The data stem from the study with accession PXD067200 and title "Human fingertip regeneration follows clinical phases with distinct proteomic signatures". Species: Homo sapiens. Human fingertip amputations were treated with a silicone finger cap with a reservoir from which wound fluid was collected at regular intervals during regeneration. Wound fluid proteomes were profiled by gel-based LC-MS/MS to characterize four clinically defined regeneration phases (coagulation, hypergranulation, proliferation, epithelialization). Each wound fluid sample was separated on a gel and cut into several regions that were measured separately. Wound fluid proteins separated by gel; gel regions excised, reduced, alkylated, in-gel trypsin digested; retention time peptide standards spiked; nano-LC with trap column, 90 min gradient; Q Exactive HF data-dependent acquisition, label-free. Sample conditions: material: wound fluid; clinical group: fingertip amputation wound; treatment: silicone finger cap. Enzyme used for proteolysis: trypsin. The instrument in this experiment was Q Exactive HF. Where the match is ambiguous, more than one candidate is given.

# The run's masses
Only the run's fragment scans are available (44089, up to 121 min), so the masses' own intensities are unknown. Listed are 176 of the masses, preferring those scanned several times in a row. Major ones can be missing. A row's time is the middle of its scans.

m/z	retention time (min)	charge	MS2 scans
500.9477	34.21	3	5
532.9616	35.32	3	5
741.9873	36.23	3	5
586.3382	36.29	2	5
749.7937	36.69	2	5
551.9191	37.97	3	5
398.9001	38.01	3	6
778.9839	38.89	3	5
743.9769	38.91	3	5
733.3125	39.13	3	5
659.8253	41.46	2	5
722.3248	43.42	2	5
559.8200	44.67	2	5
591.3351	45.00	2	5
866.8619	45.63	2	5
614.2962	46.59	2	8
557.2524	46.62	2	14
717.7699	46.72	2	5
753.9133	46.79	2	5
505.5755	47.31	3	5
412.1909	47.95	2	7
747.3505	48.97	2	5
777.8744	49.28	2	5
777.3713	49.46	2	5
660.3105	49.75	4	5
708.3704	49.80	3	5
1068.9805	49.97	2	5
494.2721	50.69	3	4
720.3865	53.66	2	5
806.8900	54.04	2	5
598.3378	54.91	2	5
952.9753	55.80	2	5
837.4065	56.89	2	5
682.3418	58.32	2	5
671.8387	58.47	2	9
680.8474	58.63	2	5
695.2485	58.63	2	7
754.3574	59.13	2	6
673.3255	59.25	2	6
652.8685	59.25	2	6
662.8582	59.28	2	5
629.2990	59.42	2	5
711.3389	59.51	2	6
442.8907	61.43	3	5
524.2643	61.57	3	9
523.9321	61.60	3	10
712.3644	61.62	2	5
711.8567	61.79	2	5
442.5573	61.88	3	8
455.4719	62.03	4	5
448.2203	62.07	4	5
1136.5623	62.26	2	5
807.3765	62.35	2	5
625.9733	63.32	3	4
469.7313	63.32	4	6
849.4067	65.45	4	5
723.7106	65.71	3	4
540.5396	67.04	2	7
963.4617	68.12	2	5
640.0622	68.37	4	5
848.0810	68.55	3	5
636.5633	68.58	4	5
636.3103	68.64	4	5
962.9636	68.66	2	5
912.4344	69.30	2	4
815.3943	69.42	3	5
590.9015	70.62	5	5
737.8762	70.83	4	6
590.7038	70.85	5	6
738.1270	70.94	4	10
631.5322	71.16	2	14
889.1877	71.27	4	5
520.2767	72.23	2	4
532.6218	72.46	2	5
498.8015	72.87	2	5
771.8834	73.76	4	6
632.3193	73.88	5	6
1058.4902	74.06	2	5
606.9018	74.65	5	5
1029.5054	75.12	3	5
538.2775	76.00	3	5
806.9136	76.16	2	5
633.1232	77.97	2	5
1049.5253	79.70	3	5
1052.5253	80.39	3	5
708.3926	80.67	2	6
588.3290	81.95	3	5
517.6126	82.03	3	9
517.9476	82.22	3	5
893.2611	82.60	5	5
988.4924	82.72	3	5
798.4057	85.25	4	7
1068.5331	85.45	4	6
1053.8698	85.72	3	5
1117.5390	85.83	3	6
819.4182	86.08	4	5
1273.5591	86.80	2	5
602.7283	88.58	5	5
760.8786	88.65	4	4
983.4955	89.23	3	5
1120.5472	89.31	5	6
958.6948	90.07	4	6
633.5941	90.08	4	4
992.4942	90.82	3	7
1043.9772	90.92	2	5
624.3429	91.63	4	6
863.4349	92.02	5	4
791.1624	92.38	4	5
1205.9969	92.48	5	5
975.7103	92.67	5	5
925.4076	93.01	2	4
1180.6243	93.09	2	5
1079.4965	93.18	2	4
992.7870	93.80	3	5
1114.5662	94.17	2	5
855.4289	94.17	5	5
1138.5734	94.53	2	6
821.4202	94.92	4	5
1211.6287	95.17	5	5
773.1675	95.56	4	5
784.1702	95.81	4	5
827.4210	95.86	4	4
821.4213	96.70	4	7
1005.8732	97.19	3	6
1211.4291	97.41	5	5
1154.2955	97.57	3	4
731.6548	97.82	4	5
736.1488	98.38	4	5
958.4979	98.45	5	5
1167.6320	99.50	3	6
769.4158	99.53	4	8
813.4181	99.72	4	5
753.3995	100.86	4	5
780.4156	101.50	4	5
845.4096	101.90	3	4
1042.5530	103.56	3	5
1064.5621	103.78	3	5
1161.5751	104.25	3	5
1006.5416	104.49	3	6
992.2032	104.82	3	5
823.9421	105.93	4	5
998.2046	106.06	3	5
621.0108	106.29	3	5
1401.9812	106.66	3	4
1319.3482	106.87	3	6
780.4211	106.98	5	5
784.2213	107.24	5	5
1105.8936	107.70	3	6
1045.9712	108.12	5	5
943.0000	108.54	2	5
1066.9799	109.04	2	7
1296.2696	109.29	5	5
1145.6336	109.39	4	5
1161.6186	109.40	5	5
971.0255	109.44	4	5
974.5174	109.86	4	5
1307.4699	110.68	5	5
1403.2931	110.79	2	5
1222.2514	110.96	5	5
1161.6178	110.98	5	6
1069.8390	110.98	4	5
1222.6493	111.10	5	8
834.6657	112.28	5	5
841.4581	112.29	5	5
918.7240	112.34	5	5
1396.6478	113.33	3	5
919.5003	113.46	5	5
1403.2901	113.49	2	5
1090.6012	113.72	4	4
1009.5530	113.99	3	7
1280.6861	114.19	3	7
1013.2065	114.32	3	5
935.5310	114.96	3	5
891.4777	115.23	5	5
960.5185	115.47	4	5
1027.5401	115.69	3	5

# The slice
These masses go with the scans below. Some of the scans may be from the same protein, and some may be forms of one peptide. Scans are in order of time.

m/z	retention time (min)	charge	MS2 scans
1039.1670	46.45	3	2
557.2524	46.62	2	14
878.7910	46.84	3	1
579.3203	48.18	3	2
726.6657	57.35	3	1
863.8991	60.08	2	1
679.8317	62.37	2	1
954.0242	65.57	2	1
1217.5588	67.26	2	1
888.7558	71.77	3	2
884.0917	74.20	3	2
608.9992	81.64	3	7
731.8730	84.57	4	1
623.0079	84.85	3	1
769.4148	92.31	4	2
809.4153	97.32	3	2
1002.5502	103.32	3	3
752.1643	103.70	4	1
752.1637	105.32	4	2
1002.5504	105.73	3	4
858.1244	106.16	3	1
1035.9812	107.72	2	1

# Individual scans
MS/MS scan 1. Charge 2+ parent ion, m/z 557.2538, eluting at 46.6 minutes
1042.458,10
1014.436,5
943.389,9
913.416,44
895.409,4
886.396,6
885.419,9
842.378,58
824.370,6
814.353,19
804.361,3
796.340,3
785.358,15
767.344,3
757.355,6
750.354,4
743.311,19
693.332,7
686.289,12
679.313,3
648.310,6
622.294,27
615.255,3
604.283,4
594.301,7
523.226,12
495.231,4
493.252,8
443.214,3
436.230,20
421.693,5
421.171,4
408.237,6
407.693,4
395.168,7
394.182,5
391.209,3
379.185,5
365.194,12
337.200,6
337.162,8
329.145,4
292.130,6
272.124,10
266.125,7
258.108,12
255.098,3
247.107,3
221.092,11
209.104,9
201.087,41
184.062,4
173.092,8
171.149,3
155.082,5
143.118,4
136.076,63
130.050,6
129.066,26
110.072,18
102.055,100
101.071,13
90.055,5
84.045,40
Best hit: AFVVDM[Oxidation]MER (confidence 0.60); else AFVVDMM[Oxidation]ER (confidence 0.25)
Same sequence; the site is what is uncertain.
Protein: von Willebrand factor (VWF, P04275)
Assigned peaks (first sequence): immonium E-H2O = 84.05; immonium E = 102.06; b6+ = 679.31; y6+ = 796.34; y7+ = 895.41; y8+ = 1042.46

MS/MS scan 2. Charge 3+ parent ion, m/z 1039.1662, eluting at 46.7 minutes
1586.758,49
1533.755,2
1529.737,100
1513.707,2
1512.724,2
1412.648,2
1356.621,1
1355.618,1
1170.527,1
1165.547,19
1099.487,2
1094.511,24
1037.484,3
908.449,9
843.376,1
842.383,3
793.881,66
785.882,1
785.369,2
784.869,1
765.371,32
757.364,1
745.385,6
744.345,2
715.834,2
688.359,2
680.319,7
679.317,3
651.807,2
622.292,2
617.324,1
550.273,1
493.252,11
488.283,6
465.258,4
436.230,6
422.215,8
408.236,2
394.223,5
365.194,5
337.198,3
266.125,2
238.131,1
Best hit: no peptide assigned

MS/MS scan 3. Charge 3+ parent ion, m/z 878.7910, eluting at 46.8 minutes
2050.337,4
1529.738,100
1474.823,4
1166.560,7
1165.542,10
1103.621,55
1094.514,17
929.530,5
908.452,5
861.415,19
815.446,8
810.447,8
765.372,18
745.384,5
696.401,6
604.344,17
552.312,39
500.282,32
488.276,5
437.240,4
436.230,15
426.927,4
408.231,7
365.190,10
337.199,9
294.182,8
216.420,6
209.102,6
Best hit: unassigned

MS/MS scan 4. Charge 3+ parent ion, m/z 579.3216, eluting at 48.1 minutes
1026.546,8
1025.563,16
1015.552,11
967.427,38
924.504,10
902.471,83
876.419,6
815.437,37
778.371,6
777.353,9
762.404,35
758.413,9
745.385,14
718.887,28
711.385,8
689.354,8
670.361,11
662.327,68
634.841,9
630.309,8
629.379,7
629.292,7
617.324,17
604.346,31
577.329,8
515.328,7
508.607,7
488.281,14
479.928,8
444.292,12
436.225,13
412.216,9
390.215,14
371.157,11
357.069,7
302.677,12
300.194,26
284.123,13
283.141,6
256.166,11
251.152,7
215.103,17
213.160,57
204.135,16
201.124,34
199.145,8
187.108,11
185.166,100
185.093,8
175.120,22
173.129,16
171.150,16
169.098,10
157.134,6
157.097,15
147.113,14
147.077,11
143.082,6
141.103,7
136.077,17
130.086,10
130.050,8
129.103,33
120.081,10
Best hit: QYRKAAISGENAGLVR selected as M+3 (confidence 0.99)
Protein: Inter-alpha-trypsin inhibitor heavy chain H1 (ITIH1, P19827)
Assigned peaks: immonium Y = 136.08; y1+ = 175.12; internal AAI = 256.17; y4+ = 444.29; b9++ = 488.28; y5+ = 515.33; y6+ = 629.38; y13-NH3++ = 634.84; y7+ = 758.41; y8+ = 815.44; y9+ = 902.47; y10+ = 1015.55

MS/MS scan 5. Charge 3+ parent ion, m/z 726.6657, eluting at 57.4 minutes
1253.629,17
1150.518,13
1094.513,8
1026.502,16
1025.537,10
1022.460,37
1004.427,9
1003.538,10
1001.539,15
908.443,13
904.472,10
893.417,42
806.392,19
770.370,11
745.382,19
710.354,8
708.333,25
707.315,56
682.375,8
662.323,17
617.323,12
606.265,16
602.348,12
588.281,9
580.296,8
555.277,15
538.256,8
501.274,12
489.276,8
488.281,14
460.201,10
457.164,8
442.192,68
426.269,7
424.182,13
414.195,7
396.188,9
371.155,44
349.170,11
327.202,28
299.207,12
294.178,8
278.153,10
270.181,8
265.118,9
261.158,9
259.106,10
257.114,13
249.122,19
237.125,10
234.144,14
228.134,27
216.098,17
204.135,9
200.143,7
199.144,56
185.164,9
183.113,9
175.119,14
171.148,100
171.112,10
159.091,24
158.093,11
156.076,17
Best hit: [Acetyl]-VDNALQSGNSQESVTEQDSK (confidence 0.90)
Protein: Immunoglobulin kappa light chain (P0DOX7) (or a close relative)
Assigned peaks: y2+ = 234.14; b2+ = 257.11; y3+ = 349.17; b3+ = 371.16; a4+ = 414.20; b4-H2O+ = 424.18; b4+ = 442.19; y4-NH3+ = 460.20; b5+ = 555.28; y5+ = 606.27; y6+ = 707.32; b7+ = 770.37; y7+ = 806.39; y8+ = 893.42; y9+ = 1022.46; y10+ = 1150.52

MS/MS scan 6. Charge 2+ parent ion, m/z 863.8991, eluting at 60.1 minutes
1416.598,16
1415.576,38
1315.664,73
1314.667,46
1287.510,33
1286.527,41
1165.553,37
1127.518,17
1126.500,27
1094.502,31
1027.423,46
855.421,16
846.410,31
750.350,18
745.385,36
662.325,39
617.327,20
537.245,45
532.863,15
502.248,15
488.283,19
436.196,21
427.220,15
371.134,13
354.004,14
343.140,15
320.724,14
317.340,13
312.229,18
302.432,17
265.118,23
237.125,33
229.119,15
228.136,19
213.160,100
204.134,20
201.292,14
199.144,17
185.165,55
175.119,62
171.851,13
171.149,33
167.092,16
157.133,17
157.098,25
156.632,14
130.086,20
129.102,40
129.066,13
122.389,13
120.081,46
Best hit: LVVEC[Carbamidomethyl]VM[Dioxidation]NNVTC[Carbamidomethyl]TR (confidence 0.90)
Protein: Fatty acid-binding protein 5 (FABP5, Q01469)
Assigned peaks: y1+ = 175.12; a2+ = 185.17; b2+ = 213.16; b3+ = 312.23; y3+ = 436.20; y4+ = 537.25; y6+ = 750.35; y8+ = 1027.42; y9+ = 1126.50; y10+ = 1286.53; y11+ = 1415.58

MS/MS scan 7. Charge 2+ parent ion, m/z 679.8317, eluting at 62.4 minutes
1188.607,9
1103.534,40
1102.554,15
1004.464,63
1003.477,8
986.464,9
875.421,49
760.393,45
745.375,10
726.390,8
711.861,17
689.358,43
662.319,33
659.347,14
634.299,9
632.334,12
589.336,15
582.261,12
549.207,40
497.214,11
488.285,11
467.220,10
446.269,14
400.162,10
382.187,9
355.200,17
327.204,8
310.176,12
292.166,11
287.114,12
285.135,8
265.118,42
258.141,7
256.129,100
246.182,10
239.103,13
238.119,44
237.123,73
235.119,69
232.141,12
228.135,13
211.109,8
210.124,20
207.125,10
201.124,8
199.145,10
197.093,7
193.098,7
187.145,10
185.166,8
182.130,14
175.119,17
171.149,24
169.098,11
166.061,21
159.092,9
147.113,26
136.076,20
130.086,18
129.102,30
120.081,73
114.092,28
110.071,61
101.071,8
Best hit: [Acetyl]-VNVEDAGGETLGR (confidence 0.65)
Protein: Hemoglobin subunit gamma-2 (HBG2, P69892) (or a close relative), if the peptide is right
Assigned peaks: a1+ = 114.09; y1+ = 175.12; a2+ = 228.14; y2+ = 232.14; b2-H2O+ = 238.12; b2-NH3+ = 239.10; b2+ = 256.13; a3+ = 327.20; b3+ = 355.20; y4+ = 446.27; y6+ = 632.33; y7+ = 689.36; y8+ = 760.39; y9+ = 875.42; y10+ = 1004.46; y11+ = 1103.53

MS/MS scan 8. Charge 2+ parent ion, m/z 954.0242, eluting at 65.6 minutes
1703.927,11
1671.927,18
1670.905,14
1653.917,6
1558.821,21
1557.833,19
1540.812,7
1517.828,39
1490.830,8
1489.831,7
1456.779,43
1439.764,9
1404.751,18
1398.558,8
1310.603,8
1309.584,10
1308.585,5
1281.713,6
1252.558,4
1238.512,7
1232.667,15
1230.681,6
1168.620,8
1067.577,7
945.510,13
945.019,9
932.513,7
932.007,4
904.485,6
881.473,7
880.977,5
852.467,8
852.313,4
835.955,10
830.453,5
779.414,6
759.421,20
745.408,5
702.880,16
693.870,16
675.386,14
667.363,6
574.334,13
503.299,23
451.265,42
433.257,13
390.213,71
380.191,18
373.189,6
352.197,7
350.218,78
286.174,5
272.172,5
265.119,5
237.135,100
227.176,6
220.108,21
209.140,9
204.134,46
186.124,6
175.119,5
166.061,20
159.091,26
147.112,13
Best hit: VHLPEVRVQVWFQNR (confidence 0.90)
Protein: Retina and anterior neural fold homeobox protein 2 (RAX2, Q96IS3)
Assigned peaks: immonium W = 159.09; y1+ = 175.12; a2+ = 209.14; b2+ = 237.14; b3+ = 350.22; b6+ = 675.39; y12++ = 779.41; y13++ = 835.96; y14++ = 904.49; p-H2O++ = 945.02; p-NH3++ = 945.51; y9+ = 1232.67; b12+ = 1490.83; y12-NH3+ = 1540.81; y12+ = 1557.83; y13-NH3+ = 1653.92; y13+ = 1670.91

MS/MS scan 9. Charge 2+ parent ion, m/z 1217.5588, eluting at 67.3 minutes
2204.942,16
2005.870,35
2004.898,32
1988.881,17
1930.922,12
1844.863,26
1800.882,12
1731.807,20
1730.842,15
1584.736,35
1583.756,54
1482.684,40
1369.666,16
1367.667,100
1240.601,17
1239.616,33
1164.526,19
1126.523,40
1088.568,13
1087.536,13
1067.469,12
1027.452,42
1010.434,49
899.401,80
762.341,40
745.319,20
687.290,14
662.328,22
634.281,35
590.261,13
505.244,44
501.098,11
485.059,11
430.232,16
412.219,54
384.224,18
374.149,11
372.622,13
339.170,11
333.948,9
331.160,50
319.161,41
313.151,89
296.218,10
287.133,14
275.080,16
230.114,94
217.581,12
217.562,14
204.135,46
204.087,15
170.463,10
Best hit: TQTVC[Carbamidomethyl]NFTDGALVQHQEWDGK (confidence 0.99)
Protein: Fatty acid-binding protein 5 (FABP5, Q01469) (or a close relative)
Assigned peaks: y2+ = 204.14; b2+ = 230.11; internal C[Carbamidomethyl]N = 275.08; b3-H2O+ = 313.15; y3+ = 319.16; b3+ = 331.16; internal VC[Carbamidomethyl]N = 374.15; b4-H2O+ = 412.22; b4+ = 430.23; y4+ = 505.24; b5+ = 590.26; y5+ = 634.28; y6-NH3+ = 745.32; y6+ = 762.34; y7+ = 899.40; y8-NH3+ = 1010.43; y8+ = 1027.45; y9+ = 1126.52; y10+ = 1239.62; y12+ = 1367.67; y13+ = 1482.68; y14+ = 1583.76; y15+ = 1730.84; y16+ = 1844.86; y17+ = 2004.90

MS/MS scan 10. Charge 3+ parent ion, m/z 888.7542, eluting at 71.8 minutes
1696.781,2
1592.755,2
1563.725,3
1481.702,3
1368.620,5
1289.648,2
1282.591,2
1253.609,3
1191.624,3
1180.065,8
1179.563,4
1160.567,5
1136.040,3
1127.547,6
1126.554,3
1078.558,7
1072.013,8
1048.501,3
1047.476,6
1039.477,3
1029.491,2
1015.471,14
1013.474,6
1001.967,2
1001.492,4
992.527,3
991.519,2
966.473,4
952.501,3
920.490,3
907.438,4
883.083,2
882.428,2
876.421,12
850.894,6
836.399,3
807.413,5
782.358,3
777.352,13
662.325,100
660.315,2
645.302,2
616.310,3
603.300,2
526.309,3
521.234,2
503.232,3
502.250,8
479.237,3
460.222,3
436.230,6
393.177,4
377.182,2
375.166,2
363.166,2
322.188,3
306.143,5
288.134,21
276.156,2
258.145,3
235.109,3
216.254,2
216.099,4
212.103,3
Best hit: unknown

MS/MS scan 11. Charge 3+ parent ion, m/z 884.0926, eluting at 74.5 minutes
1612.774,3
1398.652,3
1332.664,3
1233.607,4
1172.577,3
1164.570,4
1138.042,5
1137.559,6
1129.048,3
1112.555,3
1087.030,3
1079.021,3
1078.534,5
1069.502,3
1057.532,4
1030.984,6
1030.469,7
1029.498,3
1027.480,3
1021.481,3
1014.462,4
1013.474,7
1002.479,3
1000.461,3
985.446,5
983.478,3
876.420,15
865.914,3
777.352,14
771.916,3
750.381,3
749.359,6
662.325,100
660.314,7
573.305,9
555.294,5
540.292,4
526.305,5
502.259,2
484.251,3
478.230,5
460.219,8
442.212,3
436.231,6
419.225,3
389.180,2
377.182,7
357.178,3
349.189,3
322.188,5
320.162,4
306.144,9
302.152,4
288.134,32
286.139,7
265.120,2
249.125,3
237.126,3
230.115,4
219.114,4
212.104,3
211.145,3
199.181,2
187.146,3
Best hit: no reliable match

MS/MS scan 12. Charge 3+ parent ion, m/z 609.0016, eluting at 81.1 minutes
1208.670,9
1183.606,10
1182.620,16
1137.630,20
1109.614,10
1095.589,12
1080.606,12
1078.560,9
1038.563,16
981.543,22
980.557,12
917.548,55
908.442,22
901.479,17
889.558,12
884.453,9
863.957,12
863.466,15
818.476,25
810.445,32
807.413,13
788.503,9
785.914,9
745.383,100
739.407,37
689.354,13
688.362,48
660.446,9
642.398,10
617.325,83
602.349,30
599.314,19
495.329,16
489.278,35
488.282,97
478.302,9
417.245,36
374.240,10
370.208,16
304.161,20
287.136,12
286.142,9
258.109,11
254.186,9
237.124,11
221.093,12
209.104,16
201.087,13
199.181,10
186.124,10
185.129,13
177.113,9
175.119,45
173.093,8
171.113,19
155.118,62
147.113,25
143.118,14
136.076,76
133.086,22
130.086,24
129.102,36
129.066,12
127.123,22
Best hit: VSKAVEVMIQ[Deamidated]HVENLK (confidence 0.65)
Protein: Inositol 1,4,5-triphosphate receptor associated 2 (IRAG2, Q12912), if the peptide is right
Assigned peaks: y1-H2O+ = 129.10; y1-NH3+ = 130.09; y1+ = 147.11; y6++ = 370.21; y3+ = 374.24; y5+ = 602.35; y6+ = 739.41; y15++ = 863.47; y8+ = 981.54

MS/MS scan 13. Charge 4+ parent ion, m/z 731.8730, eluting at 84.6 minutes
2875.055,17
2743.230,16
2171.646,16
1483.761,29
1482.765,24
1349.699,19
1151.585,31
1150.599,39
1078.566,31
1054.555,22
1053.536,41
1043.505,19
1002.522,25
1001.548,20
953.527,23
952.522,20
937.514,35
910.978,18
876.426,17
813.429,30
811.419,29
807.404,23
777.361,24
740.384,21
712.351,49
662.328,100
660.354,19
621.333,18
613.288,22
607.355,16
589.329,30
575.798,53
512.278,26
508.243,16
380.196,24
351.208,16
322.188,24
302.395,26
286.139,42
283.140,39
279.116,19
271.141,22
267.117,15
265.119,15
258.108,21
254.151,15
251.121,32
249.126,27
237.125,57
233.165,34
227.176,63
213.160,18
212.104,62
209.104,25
Best hit: unidentified

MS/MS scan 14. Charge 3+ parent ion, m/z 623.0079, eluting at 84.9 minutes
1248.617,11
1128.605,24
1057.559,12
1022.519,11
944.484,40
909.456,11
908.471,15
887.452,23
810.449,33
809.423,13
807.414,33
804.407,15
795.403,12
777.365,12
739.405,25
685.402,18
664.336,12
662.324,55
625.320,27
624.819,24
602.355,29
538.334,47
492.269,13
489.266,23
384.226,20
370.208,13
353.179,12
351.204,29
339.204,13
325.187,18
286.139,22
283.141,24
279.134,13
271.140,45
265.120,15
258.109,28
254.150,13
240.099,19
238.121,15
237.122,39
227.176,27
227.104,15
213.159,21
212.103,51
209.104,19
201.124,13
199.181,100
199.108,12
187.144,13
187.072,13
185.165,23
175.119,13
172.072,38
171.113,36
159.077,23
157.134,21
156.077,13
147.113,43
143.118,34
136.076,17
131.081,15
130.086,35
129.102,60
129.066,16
Best hit: [Carbamyl]-VSKAVEVMIQHVENLK (confidence 0.30)
Protein: Inositol 1,4,5-triphosphate receptor associated 2 (IRAG2, Q12912), if the peptide is right
Assigned peaks: y1-H2O+ = 129.10; y1-NH3+ = 130.09; y1+ = 147.11; b2-H2O+ = 212.10; y6++ = 370.21; b9-NH3++ = 492.27; y5+ = 602.36; b11-NH3++ = 624.82; b11-NH3++ iso1 = 625.32; y6+ = 739.41; b14-H2O++ = 795.40; b14++ = 804.41; y14-H2O++ = 810.45; b8+ = 887.45; b10+ = 1128.61; b11-NH3+ = 1248.62

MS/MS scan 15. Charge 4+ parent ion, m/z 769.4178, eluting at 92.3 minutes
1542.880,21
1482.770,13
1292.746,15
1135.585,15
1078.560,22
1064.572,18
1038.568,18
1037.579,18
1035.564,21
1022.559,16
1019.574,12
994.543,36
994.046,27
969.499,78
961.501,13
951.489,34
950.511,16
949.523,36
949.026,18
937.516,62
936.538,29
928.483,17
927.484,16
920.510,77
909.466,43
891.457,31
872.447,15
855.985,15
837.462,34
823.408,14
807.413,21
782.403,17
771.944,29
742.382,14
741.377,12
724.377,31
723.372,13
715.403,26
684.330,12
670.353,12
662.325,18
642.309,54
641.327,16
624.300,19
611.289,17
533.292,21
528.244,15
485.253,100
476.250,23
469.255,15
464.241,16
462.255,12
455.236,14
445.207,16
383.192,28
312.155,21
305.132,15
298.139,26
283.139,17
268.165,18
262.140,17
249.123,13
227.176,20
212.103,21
Best hit: no reliable match

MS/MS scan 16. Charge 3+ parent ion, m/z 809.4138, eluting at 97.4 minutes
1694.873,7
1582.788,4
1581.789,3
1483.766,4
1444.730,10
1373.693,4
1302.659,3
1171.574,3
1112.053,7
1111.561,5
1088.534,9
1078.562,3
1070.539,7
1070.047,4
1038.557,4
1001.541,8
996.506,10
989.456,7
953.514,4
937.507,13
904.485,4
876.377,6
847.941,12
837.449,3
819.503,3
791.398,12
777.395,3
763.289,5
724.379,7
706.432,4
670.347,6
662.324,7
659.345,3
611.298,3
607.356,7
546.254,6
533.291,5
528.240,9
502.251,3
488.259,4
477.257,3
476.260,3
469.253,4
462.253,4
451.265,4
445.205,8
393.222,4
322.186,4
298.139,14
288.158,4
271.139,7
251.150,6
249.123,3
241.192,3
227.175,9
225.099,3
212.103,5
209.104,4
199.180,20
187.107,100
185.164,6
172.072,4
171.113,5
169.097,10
Best hit: VSSVGANFLC[Carbamidomethyl]LGM[Oxidation]ALC[Carbamidomethyl]PRQATR selected as M+2 (confidence 0.40)
Protein: L-lactate dehydrogenase A-like 6B (LDHAL6B, Q9BYZ2), if the peptide is right
Assigned peaks: b2-H2O+ = 169.10; b2+ = 187.11; y8+ = 1001.54

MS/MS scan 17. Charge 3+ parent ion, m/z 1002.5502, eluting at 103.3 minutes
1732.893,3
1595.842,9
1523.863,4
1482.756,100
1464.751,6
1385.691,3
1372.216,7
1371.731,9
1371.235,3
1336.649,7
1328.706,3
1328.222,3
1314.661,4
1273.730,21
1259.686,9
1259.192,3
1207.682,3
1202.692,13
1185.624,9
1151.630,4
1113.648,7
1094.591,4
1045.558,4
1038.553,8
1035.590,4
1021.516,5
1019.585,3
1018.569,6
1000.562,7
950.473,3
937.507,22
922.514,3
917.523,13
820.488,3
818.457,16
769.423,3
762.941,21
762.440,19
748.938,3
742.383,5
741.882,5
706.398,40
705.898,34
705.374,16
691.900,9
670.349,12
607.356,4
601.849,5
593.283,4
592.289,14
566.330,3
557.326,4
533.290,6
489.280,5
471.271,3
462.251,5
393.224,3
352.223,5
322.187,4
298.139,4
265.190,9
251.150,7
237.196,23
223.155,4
Best hit: no confident match

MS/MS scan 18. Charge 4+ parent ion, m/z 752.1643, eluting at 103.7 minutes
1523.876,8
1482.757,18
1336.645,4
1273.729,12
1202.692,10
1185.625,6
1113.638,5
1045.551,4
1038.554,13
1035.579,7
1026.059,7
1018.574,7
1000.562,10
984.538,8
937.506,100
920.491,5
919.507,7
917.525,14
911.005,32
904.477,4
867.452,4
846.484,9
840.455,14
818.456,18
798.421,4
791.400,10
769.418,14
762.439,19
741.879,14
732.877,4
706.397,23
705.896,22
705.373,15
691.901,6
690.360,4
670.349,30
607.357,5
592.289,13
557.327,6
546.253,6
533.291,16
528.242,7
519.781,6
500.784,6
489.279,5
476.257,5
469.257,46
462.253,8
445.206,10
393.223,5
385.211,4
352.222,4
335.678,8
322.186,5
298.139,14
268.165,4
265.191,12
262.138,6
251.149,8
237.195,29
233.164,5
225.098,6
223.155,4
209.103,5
Best hit: none found

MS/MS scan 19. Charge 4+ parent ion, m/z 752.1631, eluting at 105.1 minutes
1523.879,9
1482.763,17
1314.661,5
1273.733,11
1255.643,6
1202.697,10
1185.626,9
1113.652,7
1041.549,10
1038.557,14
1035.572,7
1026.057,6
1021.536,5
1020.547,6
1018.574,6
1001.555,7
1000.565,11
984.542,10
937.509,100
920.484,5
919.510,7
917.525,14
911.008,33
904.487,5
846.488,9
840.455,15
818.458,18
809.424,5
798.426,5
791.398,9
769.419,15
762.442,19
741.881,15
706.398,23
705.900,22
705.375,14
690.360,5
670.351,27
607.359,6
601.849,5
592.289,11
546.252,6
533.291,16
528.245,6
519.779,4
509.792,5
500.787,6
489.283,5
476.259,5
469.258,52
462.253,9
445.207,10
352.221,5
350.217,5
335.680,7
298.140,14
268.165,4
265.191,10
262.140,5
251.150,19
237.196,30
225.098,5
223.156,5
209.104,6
Best hit: unassigned

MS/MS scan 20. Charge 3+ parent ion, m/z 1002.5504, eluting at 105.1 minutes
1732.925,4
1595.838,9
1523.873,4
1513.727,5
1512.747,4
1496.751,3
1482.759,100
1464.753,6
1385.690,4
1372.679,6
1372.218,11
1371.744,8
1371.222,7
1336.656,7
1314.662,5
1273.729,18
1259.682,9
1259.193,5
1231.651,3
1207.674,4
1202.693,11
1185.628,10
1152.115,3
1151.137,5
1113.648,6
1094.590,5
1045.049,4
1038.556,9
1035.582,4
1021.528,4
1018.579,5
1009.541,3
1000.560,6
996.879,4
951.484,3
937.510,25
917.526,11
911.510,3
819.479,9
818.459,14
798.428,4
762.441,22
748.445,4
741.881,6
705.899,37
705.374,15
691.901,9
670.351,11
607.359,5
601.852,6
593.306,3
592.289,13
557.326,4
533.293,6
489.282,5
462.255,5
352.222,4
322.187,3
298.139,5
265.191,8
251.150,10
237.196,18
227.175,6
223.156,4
Best hit: unidentified

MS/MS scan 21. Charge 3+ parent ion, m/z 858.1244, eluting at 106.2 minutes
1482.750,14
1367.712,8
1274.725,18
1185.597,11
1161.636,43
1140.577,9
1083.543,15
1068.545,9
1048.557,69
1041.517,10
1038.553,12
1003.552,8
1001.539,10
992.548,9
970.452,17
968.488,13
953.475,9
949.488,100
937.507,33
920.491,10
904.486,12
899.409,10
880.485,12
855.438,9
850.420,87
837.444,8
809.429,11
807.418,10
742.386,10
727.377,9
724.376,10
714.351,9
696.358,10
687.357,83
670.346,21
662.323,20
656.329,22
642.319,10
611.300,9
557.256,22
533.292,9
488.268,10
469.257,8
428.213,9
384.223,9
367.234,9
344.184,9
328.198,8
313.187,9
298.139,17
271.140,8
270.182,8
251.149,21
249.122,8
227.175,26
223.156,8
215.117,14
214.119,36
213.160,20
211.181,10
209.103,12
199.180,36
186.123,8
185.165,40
Best hit: VNVEDAGGETLGRLLVVYPWTQR (confidence 0.90)
Protein: Hemoglobin subunit gamma-2 (HBG2, P69892) (or a close relative)
Assigned peaks: internal LV-CO = 185.17; a2+ = 186.12; internal LL-CO = 199.18; internal LV = 213.16; b2+ = 214.12; internal LL = 227.18; b3+ = 313.19; y5++ = 344.18; b5+ = 557.26; y5+ = 687.36; y6+ = 850.42; y7+ = 949.49; y8+ = 1048.56; y9+ = 1161.64; y10+ = 1274.73

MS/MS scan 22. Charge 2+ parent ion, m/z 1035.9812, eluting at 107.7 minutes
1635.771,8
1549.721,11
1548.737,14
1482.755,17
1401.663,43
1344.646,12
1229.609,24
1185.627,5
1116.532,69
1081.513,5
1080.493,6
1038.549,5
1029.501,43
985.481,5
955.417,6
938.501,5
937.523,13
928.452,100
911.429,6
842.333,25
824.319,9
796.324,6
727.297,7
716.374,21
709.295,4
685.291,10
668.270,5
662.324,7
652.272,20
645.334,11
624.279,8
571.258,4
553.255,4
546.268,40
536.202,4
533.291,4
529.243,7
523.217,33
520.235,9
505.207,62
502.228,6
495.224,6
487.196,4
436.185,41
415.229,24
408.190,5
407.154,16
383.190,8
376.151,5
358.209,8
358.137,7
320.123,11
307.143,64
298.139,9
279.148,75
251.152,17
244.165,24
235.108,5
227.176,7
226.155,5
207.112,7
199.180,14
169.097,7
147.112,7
Best hit: unknown

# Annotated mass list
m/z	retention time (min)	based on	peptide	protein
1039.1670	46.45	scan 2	unknown	-
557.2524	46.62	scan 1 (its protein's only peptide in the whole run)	AFVVDM[Oxidation]MER (site uncertain)	VWF (rests on one peptide)
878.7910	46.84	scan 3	unknown	-
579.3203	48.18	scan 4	QYRKAAISGENAGLVR selected as M+3	ITIH1
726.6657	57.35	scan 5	[Acetyl]-VDNALQSGNSQESVTEQDSK	Immunoglobulin kappa light chain (P0DOX7) (or a close relative)
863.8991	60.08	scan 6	LVVEC[Carbamidomethyl]VM[Dioxidation]NNVTC[Carbamidomethyl]TR	FABP5
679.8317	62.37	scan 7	[Acetyl]-VNVEDAGGETLGR (uncertain)	HBG2 (or a close relative), if the peptide is right
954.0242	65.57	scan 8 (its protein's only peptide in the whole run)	VHLPEVRVQVWFQNR	RAX2 (rests on one peptide)
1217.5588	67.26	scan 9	TQTVC[Carbamidomethyl]NFTDGALVQHQEWDGK	FABP5 (or a close relative)
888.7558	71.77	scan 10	unknown	-
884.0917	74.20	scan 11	unknown	-
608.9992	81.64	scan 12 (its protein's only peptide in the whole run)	VSKAVEVMIQ[Deamidated]HVENLK (uncertain)	IRAG2, if the peptide is right (rests on one peptide)
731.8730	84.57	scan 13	unknown	-
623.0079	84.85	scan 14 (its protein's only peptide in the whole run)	[Carbamyl]-VSKAVEVMIQHVENLK (only a guess)	IRAG2, if the peptide is right (rests on one peptide)
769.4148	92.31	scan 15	unknown	-
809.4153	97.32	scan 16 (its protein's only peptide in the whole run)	VSSVGANFLC[Carbamidomethyl]LGM[Oxidation]ALC[Carbamidomethyl]PRQATR selected as M+2 (only a guess)	LDHAL6B, if the peptide is right (rests on one peptide)
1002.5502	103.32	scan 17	unknown	-
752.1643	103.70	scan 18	unknown	-
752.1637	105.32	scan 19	unknown	-
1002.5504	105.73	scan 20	unknown	-
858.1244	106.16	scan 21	VNVEDAGGETLGRLLVVYPWTQR	HBG2 (or a close relative)
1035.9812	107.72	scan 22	unknown	-

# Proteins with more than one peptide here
- Scans 6 and 9: 2 peptides of Fatty acid-binding protein 5 (FABP5, Q01469). These scans cover residues 83-103 and 116-129 of its 135 residues. 1 of the peptides could also come from a close relative.